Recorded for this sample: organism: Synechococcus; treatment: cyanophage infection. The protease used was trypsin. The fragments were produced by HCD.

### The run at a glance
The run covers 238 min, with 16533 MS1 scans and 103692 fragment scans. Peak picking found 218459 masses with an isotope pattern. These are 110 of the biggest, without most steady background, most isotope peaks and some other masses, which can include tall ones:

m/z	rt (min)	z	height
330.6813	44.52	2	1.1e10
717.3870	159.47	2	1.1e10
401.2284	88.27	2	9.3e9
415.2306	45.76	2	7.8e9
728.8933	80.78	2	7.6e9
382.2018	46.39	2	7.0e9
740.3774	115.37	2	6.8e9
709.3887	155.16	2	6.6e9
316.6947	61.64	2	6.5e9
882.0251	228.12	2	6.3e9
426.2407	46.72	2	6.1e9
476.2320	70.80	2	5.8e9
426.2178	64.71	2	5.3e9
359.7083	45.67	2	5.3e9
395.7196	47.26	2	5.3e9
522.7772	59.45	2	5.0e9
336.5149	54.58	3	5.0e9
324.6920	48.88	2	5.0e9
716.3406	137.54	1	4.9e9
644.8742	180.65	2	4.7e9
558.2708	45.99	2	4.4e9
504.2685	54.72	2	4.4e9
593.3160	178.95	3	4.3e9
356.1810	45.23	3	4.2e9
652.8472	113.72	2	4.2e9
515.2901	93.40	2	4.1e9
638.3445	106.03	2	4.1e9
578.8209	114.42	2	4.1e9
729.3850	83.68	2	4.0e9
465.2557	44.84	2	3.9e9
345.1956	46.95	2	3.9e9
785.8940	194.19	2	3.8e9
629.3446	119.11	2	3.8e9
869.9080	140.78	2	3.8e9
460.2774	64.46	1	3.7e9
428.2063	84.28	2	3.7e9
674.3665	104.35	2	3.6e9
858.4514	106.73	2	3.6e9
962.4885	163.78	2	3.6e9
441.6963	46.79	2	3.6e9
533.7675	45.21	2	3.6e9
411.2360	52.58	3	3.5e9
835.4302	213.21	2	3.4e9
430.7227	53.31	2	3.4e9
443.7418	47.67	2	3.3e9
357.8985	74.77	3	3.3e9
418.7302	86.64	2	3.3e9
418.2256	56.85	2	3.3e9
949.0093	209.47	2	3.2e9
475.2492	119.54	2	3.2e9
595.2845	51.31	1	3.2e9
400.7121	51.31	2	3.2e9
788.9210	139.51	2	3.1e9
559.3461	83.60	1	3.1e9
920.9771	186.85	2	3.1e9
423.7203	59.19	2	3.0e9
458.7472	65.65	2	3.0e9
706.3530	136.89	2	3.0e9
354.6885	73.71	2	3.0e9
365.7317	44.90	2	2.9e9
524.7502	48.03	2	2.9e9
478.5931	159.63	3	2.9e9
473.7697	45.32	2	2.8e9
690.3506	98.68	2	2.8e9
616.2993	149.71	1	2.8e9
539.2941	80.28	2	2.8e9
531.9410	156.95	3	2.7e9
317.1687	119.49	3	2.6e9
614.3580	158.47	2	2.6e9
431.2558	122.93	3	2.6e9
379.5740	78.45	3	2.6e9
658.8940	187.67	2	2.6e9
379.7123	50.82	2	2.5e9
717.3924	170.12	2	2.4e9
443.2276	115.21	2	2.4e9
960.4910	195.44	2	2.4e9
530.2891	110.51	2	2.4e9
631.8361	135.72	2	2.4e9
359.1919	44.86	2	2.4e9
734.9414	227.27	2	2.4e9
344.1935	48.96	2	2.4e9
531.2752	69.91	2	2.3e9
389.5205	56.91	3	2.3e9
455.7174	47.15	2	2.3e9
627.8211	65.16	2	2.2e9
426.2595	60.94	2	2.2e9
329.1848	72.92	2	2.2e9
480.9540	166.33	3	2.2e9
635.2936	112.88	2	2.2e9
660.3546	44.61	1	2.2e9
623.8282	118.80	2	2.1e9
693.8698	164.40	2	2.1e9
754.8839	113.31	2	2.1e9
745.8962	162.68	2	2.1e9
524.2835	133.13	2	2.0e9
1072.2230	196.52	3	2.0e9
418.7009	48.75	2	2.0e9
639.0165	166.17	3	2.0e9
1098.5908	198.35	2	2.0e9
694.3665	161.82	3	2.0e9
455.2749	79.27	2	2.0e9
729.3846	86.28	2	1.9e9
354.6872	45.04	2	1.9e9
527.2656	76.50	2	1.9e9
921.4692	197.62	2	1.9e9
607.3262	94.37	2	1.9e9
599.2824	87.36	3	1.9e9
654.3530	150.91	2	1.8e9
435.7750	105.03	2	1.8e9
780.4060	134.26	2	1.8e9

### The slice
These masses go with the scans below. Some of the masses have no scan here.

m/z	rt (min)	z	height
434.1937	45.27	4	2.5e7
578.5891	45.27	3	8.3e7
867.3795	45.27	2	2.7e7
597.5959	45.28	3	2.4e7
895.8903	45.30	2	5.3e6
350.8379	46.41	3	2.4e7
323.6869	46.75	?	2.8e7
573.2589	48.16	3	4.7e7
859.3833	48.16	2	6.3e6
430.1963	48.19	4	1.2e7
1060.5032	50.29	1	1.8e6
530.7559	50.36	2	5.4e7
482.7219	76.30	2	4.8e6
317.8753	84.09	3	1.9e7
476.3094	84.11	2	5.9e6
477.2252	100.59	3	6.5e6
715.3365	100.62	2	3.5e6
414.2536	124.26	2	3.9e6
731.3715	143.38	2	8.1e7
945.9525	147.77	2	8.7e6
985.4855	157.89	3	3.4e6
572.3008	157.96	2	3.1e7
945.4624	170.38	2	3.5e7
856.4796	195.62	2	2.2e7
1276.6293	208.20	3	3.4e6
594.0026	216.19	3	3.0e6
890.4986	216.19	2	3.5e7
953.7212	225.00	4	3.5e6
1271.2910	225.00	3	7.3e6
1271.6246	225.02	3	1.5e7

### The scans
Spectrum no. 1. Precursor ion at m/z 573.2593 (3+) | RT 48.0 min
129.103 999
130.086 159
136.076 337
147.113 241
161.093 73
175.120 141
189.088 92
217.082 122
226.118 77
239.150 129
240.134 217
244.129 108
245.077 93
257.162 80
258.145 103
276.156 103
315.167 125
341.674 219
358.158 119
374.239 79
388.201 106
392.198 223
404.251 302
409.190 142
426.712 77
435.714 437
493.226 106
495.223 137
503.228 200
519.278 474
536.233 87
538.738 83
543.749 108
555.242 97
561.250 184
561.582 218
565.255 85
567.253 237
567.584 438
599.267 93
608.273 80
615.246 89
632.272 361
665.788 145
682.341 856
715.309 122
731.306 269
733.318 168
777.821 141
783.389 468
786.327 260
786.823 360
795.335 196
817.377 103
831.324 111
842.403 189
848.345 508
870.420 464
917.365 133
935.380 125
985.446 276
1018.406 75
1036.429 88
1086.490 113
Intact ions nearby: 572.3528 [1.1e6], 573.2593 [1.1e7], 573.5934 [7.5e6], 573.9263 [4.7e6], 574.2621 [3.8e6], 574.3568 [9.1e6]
Assignments:
147.113  y1
276.156  y2
404.251  y3
519.278  y4
682.341  y5
341.674  y5(2+)
783.389  y6
392.198  y6(2+)
870.420  y7
435.714  y7(2+)
985.446  y8
493.226  y8(2+)
1086.490  y9
543.749  y9(2+)
608.273  y10(2+)
665.788  y11(2+)
731.306  y12(2+)
795.335  y13(2+)
257.162  b2
388.201  b3
503.228  b4
632.272  b5
733.318  b6
848.345  b7
935.380  b8
1036.429  b9
786.327  b13(2+)
129.103  y1-H2O
130.086  y1-NH3
258.145  y2-H2O
426.712  y7-H2O(2+)
599.267  y10-H2O(2+)
786.823  y13-NH3(2+)
239.150  b2-H2O
240.134  b2-NH3
615.246  b5-NH3
715.309  b6-H2O
358.158  b6-H2O(2+)
831.324  b7-NH3
917.365  b8-H2O
1018.406  b9-H2O
777.821  b13-NH3(2+)
567.253  prec-H2O(3+)
567.584  prec-NH3(3+)
161.093  int(ST-CO)
189.088  int(ST)
217.082  int(TD)
244.129  int(DK)
245.077  int(DE)
536.233  int(YDKE)
136.076  imm(Y)
Candidate: KQMDETDSTYDKEK
Reliability: near certain, 99%

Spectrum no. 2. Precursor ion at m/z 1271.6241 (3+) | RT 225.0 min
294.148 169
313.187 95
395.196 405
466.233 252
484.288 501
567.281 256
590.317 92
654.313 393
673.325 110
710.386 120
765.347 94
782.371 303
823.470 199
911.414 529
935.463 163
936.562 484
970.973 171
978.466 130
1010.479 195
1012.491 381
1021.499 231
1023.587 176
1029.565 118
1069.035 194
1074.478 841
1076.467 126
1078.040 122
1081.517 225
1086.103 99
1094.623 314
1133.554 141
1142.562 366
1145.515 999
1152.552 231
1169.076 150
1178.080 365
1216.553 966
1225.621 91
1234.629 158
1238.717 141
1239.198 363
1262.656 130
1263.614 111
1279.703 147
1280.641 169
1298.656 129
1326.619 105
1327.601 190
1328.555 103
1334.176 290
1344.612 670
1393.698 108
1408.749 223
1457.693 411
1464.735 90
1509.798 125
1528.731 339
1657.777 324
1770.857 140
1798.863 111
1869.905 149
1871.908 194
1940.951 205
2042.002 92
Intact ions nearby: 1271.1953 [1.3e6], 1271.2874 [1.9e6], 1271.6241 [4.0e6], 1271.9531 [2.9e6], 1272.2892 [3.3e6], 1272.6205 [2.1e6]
Assignments:
294.148  y2
395.196  y3
466.233  y4
567.281  y5
654.313  y6
782.371  y7
911.414  y8
1074.478  y9
1145.515  y10
1216.553  y11
1344.612  y12
1457.693  y13
1528.731  y14
1657.777  y15
1770.857  y16
1871.908  y17
484.288  b4
710.386  b6
823.470  b7
936.562  b8
1023.587  b9
1094.623  b10
1279.703  b12
1408.749  b13
1509.798  b14
1798.863  b16
1869.905  b17
935.463  b17(2+)
1940.951  b18
970.973  b18(2+)
2042.002  b19
1021.499  b19(2+)
1078.040  b20(2+)
1142.562  b21(2+)
1178.080  b22(2+)
1234.629  b23(2+)
1298.656  b24(2+)
1334.176  b25(2+)
590.317  y6-CH4SO
765.347  y7-NH3
1010.479  y9-CH4SO
1081.517  y10-CH4SO
1152.552  y11-CH4SO
1393.698  y13-CH4SO
1464.735  y14-CH4SO
1012.491  b19-H2O(2+)
1069.035  b20-H2O(2+)
1133.554  b21-H2O(2+)
1169.076  b22-H2O(2+)
1225.621  b23-H2O(2+)
313.187  int(ALQ)
Candidate: VRLDPELLSAGQETC[Carbamidomethyl]EAATLEALQAAYEQSTATM[Oxidation]K picked at isotope +1
Reliability: near certain, 99%

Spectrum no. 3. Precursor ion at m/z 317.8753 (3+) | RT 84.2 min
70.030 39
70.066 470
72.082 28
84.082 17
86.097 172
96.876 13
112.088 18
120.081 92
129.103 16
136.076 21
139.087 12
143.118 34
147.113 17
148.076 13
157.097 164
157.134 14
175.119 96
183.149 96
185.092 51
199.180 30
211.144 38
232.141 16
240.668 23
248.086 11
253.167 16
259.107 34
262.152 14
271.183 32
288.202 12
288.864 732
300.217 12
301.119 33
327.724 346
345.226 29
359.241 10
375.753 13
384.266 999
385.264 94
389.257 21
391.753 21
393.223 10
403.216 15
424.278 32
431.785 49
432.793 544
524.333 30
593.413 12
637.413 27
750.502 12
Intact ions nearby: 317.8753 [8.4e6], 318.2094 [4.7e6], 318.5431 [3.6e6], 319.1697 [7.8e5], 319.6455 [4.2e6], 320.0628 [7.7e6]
Assignments:
175.119  y1
288.202  y2
271.183  y4(2+)
327.724  y5(2+)
384.266  y6(2+)
432.793  y7(2+)
288.864  y7(3+)
185.092  b2
389.257  b7(2+)
524.333  y4-NH3
637.413  y5-NH3
750.502  y6-NH3
375.753  y6-NH3(2+)
424.278  y7-NH3(2+)
157.097  a2
183.149  int(PL-CO)
211.144  int(PL)
70.066  imm(P)
86.097  imm(L/I)
112.088  imm(R-NH3)
Candidate: SPLIRPLR
Reliability: near certain, 99%

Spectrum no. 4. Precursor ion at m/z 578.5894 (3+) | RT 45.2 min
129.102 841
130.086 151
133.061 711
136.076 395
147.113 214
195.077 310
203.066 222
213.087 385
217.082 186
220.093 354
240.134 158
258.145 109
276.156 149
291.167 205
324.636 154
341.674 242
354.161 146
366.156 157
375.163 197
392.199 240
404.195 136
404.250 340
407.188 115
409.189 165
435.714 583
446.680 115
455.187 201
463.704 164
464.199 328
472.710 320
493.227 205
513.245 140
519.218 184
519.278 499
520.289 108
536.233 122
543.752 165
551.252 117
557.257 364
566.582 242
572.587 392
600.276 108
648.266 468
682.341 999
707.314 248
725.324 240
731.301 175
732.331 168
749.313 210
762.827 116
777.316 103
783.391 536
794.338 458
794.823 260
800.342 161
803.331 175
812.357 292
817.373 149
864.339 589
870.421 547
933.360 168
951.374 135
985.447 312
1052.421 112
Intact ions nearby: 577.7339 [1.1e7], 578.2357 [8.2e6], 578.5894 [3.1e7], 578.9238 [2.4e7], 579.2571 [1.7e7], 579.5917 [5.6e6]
Relative to scan 1, this peptide measures about 15.99 Da heavier. The peaks in common include that scan's y5(2+), y6, y6(2+), y7, y7(2+), y8, y8(2+) and y9(2+). Moved by the same mass: scan 1's b3 to 404.195, b4 to 519.218, b5 to 648.266, b6 to 749.313, b7 to 864.339.
Assignments:
147.113  y1
276.156  y2
404.250  y3
519.278  y4
682.341  y5
341.674  y5(2+)
783.391  y6
392.199  y6(2+)
870.421  y7
435.714  y7(2+)
985.447  y8
493.227  y8(2+)
543.752  y9(2+)
803.331  y13(2+)
404.195  b3
519.218  b4
648.266  b5
324.636  b5(2+)
749.313  b6
375.163  b6(2+)
864.339  b7
951.374  b8
1052.421  b9
129.102  y1-H2O
130.086  y1-NH3
258.145  y2-H2O
794.823  y13-NH3(2+)
240.134  b2-NH3
731.301  b6-H2O
366.156  b6-H2O(2+)
800.342  b7-CH4SO
933.360  b8-H2O
557.257  prec-CH4SO(3+)
572.587  prec-H2O(3+)
203.066  int(DS)
217.082  int(TD)
536.233  int(YDKE)
136.076  imm(Y)
Candidate: KQM[Oxidation]DETDSTYDKEK
Reliability: near certain, 99%

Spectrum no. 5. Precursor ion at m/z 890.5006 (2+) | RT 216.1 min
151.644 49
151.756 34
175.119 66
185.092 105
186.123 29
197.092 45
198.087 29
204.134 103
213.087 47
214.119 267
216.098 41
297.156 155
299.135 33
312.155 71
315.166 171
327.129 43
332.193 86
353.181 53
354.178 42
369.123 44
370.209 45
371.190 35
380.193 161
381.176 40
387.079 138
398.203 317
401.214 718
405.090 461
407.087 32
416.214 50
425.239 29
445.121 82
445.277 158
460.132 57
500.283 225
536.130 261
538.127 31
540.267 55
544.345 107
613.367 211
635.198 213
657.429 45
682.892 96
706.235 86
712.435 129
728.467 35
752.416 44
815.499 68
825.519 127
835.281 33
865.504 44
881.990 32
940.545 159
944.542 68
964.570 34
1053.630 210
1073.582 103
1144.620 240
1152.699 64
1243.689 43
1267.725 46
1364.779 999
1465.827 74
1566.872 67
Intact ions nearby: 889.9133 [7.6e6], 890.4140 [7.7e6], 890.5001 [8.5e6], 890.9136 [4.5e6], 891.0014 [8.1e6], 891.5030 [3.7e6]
Assignments:
175.119  y1
401.214  y3
500.283  y4
613.367  y5
712.435  y6
825.519  y7
940.545  y8
1053.630  y9
1152.699  y10
1267.725  y11
1364.779  y12
682.892  y12(2+)
1465.827  y13
1566.872  y14
214.119  b2
315.166  b3
416.214  b4
197.092  b2-NH3
297.156  b3-H2O
398.203  b4-H2O
186.123  a2
881.990  prec-NH3(2+)
185.092  int(PD-CO)
198.087  int(NT-H2O)
213.087  int(PD)
216.098  int(NT)
312.155  int(PDV)
425.239  int(PDVL)
540.267  int(PDVLD)
Candidate: VNTTPDVLDLVLVPER
Reliability: near certain, 99%

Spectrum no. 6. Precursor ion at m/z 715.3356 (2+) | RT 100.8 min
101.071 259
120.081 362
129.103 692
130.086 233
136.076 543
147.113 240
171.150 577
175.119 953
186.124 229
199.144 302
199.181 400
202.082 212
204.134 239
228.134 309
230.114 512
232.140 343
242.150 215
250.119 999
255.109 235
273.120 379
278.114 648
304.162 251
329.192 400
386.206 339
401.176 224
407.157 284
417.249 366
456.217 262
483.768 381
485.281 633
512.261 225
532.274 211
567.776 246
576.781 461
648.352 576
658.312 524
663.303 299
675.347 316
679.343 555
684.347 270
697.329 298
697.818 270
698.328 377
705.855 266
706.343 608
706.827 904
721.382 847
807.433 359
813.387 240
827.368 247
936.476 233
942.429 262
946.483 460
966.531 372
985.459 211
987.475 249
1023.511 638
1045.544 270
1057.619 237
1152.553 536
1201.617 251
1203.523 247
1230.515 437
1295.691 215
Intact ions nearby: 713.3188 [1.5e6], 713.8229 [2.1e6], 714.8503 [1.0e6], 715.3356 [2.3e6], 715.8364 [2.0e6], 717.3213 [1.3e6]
Assignments:
175.119  y1
304.162  y2
417.249  y3
532.274  y4
679.343  y5
807.433  y6
936.476  y7
1023.511  y8
512.261  y8(2+)
1152.553  y9
576.781  y9(2+)
658.312  y10(2+)
278.114  b2
407.157  b3
567.776  y9-H2O(2+)
250.119  a2
706.827  prec-NH3(2+)
120.081  imm(F)
136.076  imm(Y)
Candidate: NYESEKFDIER
Reliability: near certain, 99%

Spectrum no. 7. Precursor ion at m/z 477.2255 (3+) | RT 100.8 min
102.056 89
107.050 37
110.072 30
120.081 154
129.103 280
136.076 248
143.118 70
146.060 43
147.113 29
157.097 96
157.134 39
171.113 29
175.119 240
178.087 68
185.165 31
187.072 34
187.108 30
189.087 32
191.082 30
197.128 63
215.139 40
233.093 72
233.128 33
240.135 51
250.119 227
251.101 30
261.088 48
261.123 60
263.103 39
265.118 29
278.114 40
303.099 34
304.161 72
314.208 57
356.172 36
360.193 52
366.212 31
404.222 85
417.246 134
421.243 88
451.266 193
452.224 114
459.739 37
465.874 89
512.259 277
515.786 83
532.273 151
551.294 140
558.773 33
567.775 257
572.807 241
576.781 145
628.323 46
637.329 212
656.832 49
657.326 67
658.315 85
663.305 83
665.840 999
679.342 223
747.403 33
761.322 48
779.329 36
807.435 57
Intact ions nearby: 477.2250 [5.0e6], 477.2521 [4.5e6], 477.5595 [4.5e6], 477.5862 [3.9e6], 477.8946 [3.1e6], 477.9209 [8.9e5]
Same neutral mass as scan 6, at another charge and at about the same time. The peaks in common include scan 6's y2, y3, y4, y5, y6, y8(2+), y9(2+) and y10(2+).
Assignments:
175.119  y1
304.161  y2
417.246  y3
532.273  y4
679.342  y5
807.435  y6
404.222  y6(2+)
512.259  y8(2+)
576.781  y9(2+)
658.315  y10(2+)
278.114  b2
459.739  y7-H2O(2+)
567.775  y9-H2O(2+)
261.088  b2-NH3
250.119  a2
102.056  imm(E)
120.081  imm(F)
136.076  imm(Y)
Candidate: NYESEKFDIER
Reliability: near certain, 99%

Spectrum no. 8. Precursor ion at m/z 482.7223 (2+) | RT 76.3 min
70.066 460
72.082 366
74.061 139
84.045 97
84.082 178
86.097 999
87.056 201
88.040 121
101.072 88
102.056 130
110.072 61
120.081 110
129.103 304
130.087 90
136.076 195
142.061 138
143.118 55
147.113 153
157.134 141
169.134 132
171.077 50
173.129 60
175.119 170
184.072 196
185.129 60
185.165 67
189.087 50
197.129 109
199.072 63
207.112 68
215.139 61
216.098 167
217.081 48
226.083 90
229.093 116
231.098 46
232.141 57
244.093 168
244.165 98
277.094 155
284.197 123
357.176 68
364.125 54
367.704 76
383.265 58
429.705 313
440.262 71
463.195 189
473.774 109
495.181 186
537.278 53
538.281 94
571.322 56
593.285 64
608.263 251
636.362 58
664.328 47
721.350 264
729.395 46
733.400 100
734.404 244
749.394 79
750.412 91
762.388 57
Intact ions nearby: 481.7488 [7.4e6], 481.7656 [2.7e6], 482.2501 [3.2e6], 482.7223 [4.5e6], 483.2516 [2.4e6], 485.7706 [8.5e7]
Assignments:
175.119  y1
495.181  y3
608.263  y4
721.350  y5
244.093  b2
357.176  b3
226.083  b2-H2O
87.056  a1
216.098  a2
84.045  imm(E-H2O)
86.097  imm(L/I)
102.056  imm(E)
Candidate: NELLC[Carbamidomethyl]C[Carbamidomethyl]R
Reliability: very likely, 95%

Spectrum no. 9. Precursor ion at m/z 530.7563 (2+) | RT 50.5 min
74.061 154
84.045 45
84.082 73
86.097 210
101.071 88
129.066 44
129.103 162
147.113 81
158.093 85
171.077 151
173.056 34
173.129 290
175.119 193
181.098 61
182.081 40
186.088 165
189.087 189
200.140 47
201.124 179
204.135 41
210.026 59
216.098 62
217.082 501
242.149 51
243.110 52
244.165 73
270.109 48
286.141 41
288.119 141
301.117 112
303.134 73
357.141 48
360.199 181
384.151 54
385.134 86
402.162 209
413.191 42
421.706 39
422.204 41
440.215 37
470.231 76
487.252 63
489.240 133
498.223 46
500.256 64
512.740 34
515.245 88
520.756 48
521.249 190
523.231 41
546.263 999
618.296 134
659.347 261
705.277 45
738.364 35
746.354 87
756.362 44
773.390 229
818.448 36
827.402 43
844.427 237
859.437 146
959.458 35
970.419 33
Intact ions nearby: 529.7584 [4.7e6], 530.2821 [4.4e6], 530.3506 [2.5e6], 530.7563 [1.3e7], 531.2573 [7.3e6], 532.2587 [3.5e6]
Assignments:
175.119  y1
360.199  y3
489.240  y4
546.263  y5
659.347  y6
773.390  y7
844.427  y8
959.458  y9
217.082  b2
288.119  b3
402.162  b4
515.245  b5
158.093  y1-NH3
756.362  y7-NH3
827.402  y8-NH3
270.109  b3-H2O
384.151  b4-H2O
385.134  b4-NH3
498.223  b5-NH3
74.061  a1
189.087  a2
487.252  a5
186.088  int(AN)
301.117  int(DAN)
84.045  imm(E-H2O)
86.097  imm(L/I)
101.071  imm(Q)
Candidate: TDANIGEGQR
Reliability: near certain, 99%

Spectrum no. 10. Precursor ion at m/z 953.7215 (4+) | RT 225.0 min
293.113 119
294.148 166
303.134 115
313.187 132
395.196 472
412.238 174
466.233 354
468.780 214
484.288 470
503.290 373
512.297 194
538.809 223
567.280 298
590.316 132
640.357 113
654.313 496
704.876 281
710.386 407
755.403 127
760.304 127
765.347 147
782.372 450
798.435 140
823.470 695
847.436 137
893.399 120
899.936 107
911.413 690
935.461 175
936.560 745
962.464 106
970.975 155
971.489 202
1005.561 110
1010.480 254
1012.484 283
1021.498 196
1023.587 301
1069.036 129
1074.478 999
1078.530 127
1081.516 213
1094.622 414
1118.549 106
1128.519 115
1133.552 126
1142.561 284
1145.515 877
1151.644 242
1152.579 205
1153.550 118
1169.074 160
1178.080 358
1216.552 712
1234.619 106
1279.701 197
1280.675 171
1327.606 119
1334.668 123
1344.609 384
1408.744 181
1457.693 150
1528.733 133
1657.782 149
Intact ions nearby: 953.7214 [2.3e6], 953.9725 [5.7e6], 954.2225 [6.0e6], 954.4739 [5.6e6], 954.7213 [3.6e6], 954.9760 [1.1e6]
Assignments:
294.148  y2
395.196  y3
466.233  y4
567.280  y5
654.313  y6
782.372  y7
911.413  y8
1074.478  y9
1145.515  y10
1216.552  y11
1344.609  y12
1457.693  y13
1528.733  y14
1657.782  y15
484.288  b4
710.386  b6
823.470  b7
412.238  b7(2+)
936.560  b8
468.780  b8(2+)
1023.587  b9
512.297  b9(2+)
1094.622  b10
1151.644  b11
1279.701  b12
640.357  b12(2+)
1408.744  b13
704.876  b13(2+)
755.403  b14(2+)
899.936  b16(2+)
935.461  b17(2+)
970.975  b18(2+)
1021.498  b19(2+)
1142.561  b21(2+)
1178.080  b22(2+)
1234.619  b23(2+)
590.316  y6-CH4SO
765.347  y7-NH3
893.399  y8-H2O
1010.480  y9-CH4SO
1081.516  y10-CH4SO
503.290  b9-H2O(2+)
538.809  b10-H2O(2+)
962.464  b18-NH3(2+)
1012.484  b19-H2O(2+)
1069.036  b20-H2O(2+)
1133.552  b21-H2O(2+)
1169.074  b22-H2O(2+)
293.113  int(YE)
313.187  int(ALQ)
Candidate: VRLDPELLSAGQETC[Carbamidomethyl]EAATLEALQAAYEQSTATM[Oxidation]K
Reliability: very likely, 90%

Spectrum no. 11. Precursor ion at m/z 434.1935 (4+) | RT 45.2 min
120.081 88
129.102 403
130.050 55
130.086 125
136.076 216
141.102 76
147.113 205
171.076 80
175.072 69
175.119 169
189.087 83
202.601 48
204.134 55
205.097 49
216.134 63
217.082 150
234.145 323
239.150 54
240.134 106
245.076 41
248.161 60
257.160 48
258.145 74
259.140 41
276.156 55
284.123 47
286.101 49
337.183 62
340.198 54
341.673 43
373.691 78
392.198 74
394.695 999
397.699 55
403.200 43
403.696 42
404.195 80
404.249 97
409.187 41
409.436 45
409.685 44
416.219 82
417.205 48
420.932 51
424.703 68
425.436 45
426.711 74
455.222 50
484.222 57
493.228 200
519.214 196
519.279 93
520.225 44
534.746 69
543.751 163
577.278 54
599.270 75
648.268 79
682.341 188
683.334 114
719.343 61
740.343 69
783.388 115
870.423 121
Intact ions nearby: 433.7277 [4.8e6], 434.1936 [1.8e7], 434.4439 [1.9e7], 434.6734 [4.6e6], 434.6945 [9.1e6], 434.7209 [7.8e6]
Same neutral mass as scan 4, in a different charge state and at about the same time. Shared peaks include that scan's y4, y5, y5(2+), y6, y6(2+), y7, y8(2+) and y9(2+).
Assignments:
147.113  y1
276.156  y2
404.249  y3
519.279  y4
682.341  y5
341.673  y5(2+)
783.388  y6
392.198  y6(2+)
870.423  y7
493.228  y8(2+)
543.751  y9(2+)
257.160  b2
404.195  b3
202.601  b3(2+)
648.268  b5
129.102  y1-H2O
130.086  y1-NH3
258.145  y2-H2O
426.711  y7-H2O(2+)
484.222  y8-H2O(2+)
534.746  y9-H2O(2+)
599.270  y10-H2O(2+)
239.150  b2-H2O
240.134  b2-NH3
340.198  b3-CH4SO
455.222  b4-CH4SO
136.076  imm(Y)
Candidate: KQM[Oxidation]DETDSTYDKEK
Reliability: near certain, 99%

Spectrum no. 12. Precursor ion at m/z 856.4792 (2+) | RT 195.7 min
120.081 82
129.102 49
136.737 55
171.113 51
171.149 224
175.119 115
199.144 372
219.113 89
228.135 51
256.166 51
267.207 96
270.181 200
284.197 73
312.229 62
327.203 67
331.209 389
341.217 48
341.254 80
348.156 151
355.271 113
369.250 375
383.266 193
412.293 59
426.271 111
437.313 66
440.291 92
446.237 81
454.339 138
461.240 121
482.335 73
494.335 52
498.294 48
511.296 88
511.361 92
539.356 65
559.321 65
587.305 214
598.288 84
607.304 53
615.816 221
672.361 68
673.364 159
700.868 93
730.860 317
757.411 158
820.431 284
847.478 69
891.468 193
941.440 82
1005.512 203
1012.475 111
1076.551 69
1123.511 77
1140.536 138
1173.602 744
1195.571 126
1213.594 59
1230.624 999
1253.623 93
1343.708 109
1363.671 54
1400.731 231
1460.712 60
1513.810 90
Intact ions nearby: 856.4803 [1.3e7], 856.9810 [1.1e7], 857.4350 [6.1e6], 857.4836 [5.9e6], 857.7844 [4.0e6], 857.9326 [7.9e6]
Assignments:
175.119  y1
331.209  y3
446.237  y4
559.321  y5
673.364  y6
820.431  y7
891.468  y8
1005.512  y9
1076.551  y10
1173.602  y11
587.305  y11(2+)
1230.624  y12
615.816  y12(2+)
1343.708  y13
672.361  y13(2+)
1400.731  y14
700.868  y14(2+)
1513.810  y15
757.411  y15(2+)
199.144  b2
312.229  b3
369.250  b4
482.335  b5
539.356  b6
1213.594  y12-NH3
607.304  y12-NH3(2+)
171.149  a2
341.254  a4
454.339  a5
511.361  a6
847.478  prec-H2O(2+)
171.113  int(LG)
219.113  int(AF)
228.135  int(NL)
270.181  int(VLG)
284.197  int(LGL)
341.217  int(LGLG)
383.266  int(VLGL)
120.081  imm(F)
Candidate: VVLGLGPANAFNLDGVR
Reliability: near certain, 99%

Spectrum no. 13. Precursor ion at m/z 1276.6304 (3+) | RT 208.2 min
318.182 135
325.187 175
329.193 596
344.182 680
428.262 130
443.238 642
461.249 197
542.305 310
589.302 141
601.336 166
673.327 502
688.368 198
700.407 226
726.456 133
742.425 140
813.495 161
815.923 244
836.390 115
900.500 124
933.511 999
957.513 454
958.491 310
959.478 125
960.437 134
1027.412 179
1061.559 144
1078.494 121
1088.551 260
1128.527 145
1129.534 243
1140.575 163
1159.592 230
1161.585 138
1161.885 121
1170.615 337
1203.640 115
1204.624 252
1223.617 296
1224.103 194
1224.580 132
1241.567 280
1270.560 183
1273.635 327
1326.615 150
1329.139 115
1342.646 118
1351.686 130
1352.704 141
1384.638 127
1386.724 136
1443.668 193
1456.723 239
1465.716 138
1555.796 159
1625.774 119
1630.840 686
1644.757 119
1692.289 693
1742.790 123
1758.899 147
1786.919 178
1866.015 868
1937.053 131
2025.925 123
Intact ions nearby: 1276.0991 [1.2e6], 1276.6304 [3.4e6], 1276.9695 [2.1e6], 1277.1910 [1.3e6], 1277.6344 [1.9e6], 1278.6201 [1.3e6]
Assignments:
329.193  y3
443.238  y4
542.305  y5
742.425  y7
900.500  y9
957.513  y10
1088.551  y11
1159.592  y12
1273.635  y13
1386.724  y14
1630.840  y16
815.923  y16(2+)
1758.899  y17
1329.139  y26(2+)
700.407  b6
813.495  b7
1170.615  b11
325.187  int(PVQ)
601.336  int(PVQYI)
Candidate: VIPVQYIN[Deamidated]GNAPANC[Carbamidomethyl]DQGGVQPFLNAMGGTTVVNPGR picked at isotope +1
Reliability: likely, 75%
Other possibilities: VIPVQYINGN[Deamidated]APANC[Carbamidomethyl]DQGGVQPFLNAMGGTTVVNPGR picked at isotope +1 (long shot, 15%)

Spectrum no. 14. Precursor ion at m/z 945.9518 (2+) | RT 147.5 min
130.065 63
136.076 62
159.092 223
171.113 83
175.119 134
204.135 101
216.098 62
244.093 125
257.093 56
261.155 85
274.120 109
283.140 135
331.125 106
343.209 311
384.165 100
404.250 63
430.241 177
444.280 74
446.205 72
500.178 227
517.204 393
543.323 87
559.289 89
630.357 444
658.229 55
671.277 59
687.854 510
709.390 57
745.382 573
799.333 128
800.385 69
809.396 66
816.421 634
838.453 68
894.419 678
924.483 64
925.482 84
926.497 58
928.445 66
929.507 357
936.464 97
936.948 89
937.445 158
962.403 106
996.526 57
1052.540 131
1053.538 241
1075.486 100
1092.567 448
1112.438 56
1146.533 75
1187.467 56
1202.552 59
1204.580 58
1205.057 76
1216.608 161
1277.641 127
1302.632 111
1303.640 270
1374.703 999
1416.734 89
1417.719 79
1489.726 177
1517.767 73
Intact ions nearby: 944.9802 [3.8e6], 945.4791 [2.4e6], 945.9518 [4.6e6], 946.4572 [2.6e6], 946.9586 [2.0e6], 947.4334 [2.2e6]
Assignments:
175.119  y1
343.209  y3
430.241  y4
543.323  y5
630.357  y6
745.382  y7
816.421  y8
929.507  y9
1092.567  y10
1277.641  y12
1374.703  y13
687.854  y13(2+)
1489.726  y14
809.396  y15(2+)
274.120  b2
517.204  b4
671.277  b6
799.333  b7
962.403  b8
1075.486  b9
1146.533  b10
800.385  y15-H2O(2+)
384.165  b3-H2O
500.178  b4-NH3
936.948  prec-H2O(2+)
937.445  prec-NH3(2+)
216.098  int(SQ)
244.093  int(QD)
283.140  int(PGQ)
331.125  int(SQD)
446.205  int(PGQY)
559.289  int(PGQYI)
136.076  imm(Y)
159.092  imm(W)
Candidate: WSQDPGQYIAN[Deamidated]SLSPAR
Reliability: near certain, 99%

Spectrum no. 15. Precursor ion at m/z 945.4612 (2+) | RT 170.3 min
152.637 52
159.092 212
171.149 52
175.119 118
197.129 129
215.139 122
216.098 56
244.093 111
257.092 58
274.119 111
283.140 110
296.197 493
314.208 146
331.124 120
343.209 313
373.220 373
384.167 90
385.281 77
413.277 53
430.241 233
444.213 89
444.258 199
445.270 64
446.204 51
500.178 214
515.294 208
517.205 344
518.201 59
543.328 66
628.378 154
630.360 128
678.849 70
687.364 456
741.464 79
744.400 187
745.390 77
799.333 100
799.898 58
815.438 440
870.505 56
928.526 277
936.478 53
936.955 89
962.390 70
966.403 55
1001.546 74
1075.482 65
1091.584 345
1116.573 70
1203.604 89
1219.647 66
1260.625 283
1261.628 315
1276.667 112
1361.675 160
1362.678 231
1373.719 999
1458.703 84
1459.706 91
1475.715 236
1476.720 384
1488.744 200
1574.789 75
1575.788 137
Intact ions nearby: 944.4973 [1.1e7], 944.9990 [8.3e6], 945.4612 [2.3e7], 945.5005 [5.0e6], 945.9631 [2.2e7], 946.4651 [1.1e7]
Against scan 14, the neutral mass is about 0.98 Da lighter. Shared peaks include scan 14's b7, b8, b9, y1, y3, y4, y5 and y6. Moved by the same mass: that scan's y7 to 744.400, y8 to 815.438, y9 to 928.526, y10 to 1091.584, y12 to 1276.667.
Assignments:
175.119  y1
343.209  y3
430.241  y4
543.328  y5
630.360  y6
744.400  y7
815.438  y8
928.526  y9
1091.584  y10
1219.647  y11
1276.667  y12
1373.719  y13
687.364  y13(2+)
1488.744  y14
274.119  b2
517.205  b4
799.333  b7
962.390  b8
1075.482  b9
678.849  y13-NH3(2+)
799.898  y15-H2O(2+)
384.167  b3-H2O
500.178  b4-NH3
936.955  prec-NH3(2+)
216.098  int(SQ)
244.093  int(QD)
283.140  int(PGQ)
331.124  int(SQD)
446.204  int(PGQY)
159.092  imm(W)
Candidate: WSQDPGQYIANSLSPAR
Reliability: near certain, 99%
Probably mixed in: LTVVNTGSDMELLAAPTR (2+), giving b2 215.139, b3 314.208, y3 373.220, b4 413.277, y4 444.258, y5 515.294, y6 628.378, y7 741.464, y8 870.505, y9 1001.546, y10 1116.573, y11 1203.604, y12 1260.625, y13 1361.675, y14 1475.715, y15 1574.789

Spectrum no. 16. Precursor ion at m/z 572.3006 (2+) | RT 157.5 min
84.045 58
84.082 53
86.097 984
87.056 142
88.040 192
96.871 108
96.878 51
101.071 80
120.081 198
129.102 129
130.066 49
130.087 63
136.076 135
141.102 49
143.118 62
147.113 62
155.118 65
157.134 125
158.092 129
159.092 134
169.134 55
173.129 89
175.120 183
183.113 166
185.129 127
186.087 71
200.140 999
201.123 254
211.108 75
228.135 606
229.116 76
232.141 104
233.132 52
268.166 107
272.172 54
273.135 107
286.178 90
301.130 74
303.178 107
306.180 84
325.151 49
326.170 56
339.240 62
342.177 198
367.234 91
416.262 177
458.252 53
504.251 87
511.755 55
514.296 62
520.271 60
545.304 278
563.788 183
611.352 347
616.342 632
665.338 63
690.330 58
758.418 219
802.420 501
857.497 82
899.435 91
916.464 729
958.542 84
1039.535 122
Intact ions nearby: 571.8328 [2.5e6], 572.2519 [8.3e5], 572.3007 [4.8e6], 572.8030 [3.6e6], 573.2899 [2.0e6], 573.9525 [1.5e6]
Assignments:
175.120  y1
232.141  y2
303.178  y3
416.262  y4
545.304  y5
616.342  y6
802.420  y7
916.464  y8
228.135  b2
342.177  b3
158.092  y1-NH3
899.435  y8-NH3
211.108  b2-NH3
325.151  b3-NH3
87.056  a1
200.140  a2
563.788  prec-NH3(2+)
273.135  int(NW-CO)
301.130  int(NW)
84.045  imm(E-H2O)
86.097  imm(L/I)
159.092  imm(W)
Candidate: NLNWAELAGR
Reliability: near certain, 99%
Probably mixed in: ALTVFPPIER (2+), giving b2 185.129, b3 286.178, y4 514.296, y5 611.352, y6 758.418, y8 958.542

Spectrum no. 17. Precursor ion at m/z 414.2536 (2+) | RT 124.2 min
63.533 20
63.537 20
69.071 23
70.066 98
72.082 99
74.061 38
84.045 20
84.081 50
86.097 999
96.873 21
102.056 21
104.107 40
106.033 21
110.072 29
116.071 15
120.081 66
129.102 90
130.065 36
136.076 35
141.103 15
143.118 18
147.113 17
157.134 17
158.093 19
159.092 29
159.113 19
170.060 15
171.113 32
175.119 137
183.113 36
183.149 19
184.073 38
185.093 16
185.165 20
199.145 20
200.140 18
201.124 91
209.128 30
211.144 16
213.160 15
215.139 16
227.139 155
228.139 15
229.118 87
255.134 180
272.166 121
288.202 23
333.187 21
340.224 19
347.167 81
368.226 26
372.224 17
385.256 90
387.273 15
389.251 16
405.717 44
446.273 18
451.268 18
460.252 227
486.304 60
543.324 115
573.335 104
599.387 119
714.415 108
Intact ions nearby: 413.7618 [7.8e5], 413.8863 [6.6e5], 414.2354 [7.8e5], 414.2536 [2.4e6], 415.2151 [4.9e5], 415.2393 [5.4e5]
Assignments:
175.119  y1
288.202  y2
385.256  y3
486.304  y4
599.387  y5
714.415  y6
229.118  b2
158.093  y1-NH3
368.226  y3-NH3
201.124  a2
183.149  int(PL-CO)
211.144  int(PL)
215.139  int(LT)
70.066  imm(P)
74.061  imm(T)
86.097  imm(L/I)
Candidate: IDLTPLR
Reliability: near certain, 99%

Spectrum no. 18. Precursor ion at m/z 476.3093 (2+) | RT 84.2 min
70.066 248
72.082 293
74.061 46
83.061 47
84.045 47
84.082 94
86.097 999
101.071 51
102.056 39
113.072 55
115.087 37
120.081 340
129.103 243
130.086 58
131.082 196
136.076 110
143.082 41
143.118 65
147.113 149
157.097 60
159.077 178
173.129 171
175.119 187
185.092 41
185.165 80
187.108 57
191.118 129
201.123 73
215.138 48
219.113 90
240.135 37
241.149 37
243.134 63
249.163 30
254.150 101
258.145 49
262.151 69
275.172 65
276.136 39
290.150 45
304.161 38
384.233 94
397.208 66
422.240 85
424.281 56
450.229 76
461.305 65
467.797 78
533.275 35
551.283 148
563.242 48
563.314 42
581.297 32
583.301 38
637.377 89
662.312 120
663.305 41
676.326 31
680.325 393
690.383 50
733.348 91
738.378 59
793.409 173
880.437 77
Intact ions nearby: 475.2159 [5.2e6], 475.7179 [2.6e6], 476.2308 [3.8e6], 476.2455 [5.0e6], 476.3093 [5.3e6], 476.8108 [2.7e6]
Assignments:
175.119  y1
185.092  b2
424.281  y7-NH3(2+)
157.097  a2
467.797  prec-NH3(2+)
70.066  imm(P)
86.097  imm(L/I)
Candidate: SPLIRPLR
Reliability: likely, 65%

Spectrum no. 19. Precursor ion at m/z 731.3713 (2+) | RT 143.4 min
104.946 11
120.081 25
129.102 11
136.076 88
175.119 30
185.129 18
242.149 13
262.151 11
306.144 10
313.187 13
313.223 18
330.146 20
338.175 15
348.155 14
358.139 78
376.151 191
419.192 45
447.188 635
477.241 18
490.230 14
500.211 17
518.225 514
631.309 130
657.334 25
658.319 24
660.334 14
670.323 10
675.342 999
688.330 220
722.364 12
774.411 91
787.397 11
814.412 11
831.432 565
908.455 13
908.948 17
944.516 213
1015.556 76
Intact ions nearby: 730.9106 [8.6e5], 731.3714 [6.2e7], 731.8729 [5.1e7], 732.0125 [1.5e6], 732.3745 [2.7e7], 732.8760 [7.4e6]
Assignments: no ion series assigned
Candidate: not identified

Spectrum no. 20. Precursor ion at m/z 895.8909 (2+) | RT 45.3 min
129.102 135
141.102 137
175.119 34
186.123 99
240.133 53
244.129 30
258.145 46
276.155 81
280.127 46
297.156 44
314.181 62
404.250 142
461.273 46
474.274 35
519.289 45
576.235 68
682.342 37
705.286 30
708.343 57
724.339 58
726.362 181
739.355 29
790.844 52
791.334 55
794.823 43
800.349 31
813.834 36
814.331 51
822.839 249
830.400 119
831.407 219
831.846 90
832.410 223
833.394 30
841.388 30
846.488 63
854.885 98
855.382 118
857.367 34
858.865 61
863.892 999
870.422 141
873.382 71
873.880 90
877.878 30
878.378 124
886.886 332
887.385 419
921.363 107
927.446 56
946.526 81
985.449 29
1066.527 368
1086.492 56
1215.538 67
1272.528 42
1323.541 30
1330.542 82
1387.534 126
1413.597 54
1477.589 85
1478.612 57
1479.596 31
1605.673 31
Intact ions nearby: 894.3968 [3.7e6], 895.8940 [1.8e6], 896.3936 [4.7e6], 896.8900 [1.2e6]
Assignments:
276.155  y2
404.250  y3
682.342  y5
870.422  y7
985.449  y8
1086.492  y9
1215.538  y10
1477.589  y12
1605.673  y13
314.181  b2
705.286  b5
921.363  b7
1387.534  b11
822.839  b13(2+)
129.102  y1-H2O
258.145  y2-H2O
1413.597  y12-CH4SO
794.823  y13-NH3(2+)
297.156  b2-NH3
857.367  b7-CH4SO
1323.541  b11-CH4SO
813.834  b13-H2O(2+)
814.331  b13-NH3(2+)
863.892  prec-CH4SO(2+)
886.886  prec-H2O(2+)
887.385  prec-NH3(2+)
Candidate: K[Carbamidomethyl]QM[Oxidation]DETDSTYDKEK
Reliability: toss-up, 40%
Other possibilities: [Carbamidomethyl]-KQM[Oxidation]DETDSTYDKEK (toss-up, 40%)

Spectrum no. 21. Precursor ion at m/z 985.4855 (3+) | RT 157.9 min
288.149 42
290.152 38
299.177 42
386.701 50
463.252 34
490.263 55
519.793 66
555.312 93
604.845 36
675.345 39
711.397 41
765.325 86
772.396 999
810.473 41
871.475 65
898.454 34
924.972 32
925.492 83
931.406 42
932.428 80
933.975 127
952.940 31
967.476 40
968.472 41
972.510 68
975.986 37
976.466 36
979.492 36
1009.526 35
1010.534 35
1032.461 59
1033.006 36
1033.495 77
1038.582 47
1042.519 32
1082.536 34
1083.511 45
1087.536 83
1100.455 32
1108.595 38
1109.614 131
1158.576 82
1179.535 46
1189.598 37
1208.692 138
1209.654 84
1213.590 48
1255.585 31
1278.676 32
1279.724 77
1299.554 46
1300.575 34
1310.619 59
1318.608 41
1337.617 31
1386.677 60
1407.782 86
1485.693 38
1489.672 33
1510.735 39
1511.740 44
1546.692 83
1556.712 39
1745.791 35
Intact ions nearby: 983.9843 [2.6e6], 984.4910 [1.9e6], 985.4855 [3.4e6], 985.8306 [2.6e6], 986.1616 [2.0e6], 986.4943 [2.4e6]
Assignments:
490.263  y4
675.345  y6
772.396  y7
386.701  y7(2+)
871.475  y8
972.510  y9
1087.536  y10
1158.576  y11
1318.608  y12
1489.672  y14
1546.692  y15
1745.791  y17
288.149  b2
711.397  b7
810.473  b8
925.492  b9
463.252  b9(2+)
1038.582  b10
519.793  b10(2+)
1109.614  b11
555.312  b11(2+)
1208.692  b12
604.845  b12(2+)
1279.724  b13
1407.782  b14
898.454  b18(2+)
933.975  b19(2+)
924.972  b19-H2O(2+)
1033.006  b21-H2O(2+)
1033.495  b21-NH3(2+)
1082.536  b22-H2O(2+)
979.492  prec-NH3(3+)
Candidate: MRPGAVVVDLAVAQGGNC[Carbamidomethyl]ADTVPGQTVDR picked at isotope +1
Reliability: very likely, 90%

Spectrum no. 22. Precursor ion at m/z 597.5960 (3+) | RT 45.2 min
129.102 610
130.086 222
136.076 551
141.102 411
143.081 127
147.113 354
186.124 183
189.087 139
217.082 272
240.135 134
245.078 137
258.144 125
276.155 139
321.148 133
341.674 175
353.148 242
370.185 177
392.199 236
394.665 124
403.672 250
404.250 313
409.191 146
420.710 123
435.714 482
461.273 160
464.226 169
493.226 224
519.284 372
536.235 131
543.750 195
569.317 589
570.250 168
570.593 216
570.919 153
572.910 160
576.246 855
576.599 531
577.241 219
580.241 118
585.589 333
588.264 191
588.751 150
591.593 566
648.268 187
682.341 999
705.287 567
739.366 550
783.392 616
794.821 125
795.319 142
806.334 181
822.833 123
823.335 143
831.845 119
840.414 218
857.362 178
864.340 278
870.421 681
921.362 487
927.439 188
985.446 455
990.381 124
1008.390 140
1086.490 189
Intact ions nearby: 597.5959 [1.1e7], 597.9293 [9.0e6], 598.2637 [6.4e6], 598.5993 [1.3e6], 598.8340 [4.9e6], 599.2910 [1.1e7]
Assignments:
147.113  y1
276.155  y2
404.250  y3
682.341  y5
341.674  y5(2+)
783.392  y6
392.199  y6(2+)
870.421  y7
435.714  y7(2+)
985.446  y8
493.226  y8(2+)
1086.490  y9
543.750  y9(2+)
831.845  y13(2+)
576.246  b4
705.287  b5
353.148  b5(2+)
806.334  b6
403.672  b6(2+)
921.362  b7
1008.390  b8
822.833  b13(2+)
129.102  y1-H2O
130.086  y1-NH3
258.144  y2-H2O
823.335  y13-NH3(2+)
240.135  b2-NH3
394.665  b6-H2O(2+)
857.362  b7-CH4SO
990.381  b8-H2O
591.593  prec-H2O(3+)
189.087  int(ST)
217.082  int(TD)
536.235  int(YDKE)
136.076  imm(Y)
Candidate: KQM[Oxidation]D[Carbamidomethyl]ETDSTYDKEK
Reliability: toss-up, 50%
Other possibilities: [Carbamidomethyl]-KQM[Oxidation]DETDSTYDKEK (long shot, 10%); K[Carbamidomethyl]QM[Oxidation]DETDSTYDKEK (long shot, 10%); KQM[Oxidation]DE[Carbamidomethyl]TDSTYDKEK (long shot, 5%)

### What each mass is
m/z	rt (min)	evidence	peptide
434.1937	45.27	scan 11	KQM[Oxidation]DETDSTYDKEK
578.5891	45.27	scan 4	KQM[Oxidation]DETDSTYDKEK
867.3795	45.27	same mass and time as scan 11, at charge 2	KQM[Oxidation]DETDSTYDKEK
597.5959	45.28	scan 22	KQM[Oxidation]D[Carbamidomethyl]ETDSTYDKEK (only a guess)
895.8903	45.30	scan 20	K[Carbamidomethyl]QM[Oxidation]DETDSTYDKEK (site uncertain)
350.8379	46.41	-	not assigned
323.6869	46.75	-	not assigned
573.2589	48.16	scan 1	KQMDETDSTYDKEK
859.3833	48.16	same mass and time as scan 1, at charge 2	KQMDETDSTYDKEK
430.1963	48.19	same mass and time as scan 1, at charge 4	KQMDETDSTYDKEK
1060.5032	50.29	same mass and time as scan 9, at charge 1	TDANIGEGQR
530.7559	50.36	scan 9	TDANIGEGQR
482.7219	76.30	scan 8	NELLC[Carbamidomethyl]C[Carbamidomethyl]R
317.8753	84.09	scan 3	SPLIRPLR
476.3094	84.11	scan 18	SPLIRPLR (uncertain)
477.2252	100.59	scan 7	NYESEKFDIER
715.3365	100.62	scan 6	NYESEKFDIER
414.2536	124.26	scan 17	IDLTPLR
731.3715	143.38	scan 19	not assigned
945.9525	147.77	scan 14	WSQDPGQYIAN[Deamidated]SLSPAR
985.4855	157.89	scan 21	MRPGAVVVDLAVAQGGNC[Carbamidomethyl]ADTVPGQTVDR picked at isotope +1
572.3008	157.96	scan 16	NLNWAELAGR
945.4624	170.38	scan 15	WSQDPGQYIANSLSPAR
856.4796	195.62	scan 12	VVLGLGPANAFNLDGVR
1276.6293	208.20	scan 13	VIPVQYIN[Deamidated]GNAPANC[Carbamidomethyl]DQGGVQPFLNAMGGTTVVNPGR picked at isotope +1 (uncertain)
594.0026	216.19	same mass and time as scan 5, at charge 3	VNTTPDVLDLVLVPER
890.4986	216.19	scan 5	VNTTPDVLDLVLVPER
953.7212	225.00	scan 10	VRLDPELLSAGQETC[Carbamidomethyl]EAATLEALQAAYEQSTATM[Oxidation]K
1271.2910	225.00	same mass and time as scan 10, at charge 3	VRLDPELLSAGQETC[Carbamidomethyl]EAATLEALQAAYEQSTATM[Oxidation]K
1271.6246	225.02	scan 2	VRLDPELLSAGQETC[Carbamidomethyl]EAATLEALQAAYEQSTATM[Oxidation]K picked at isotope +1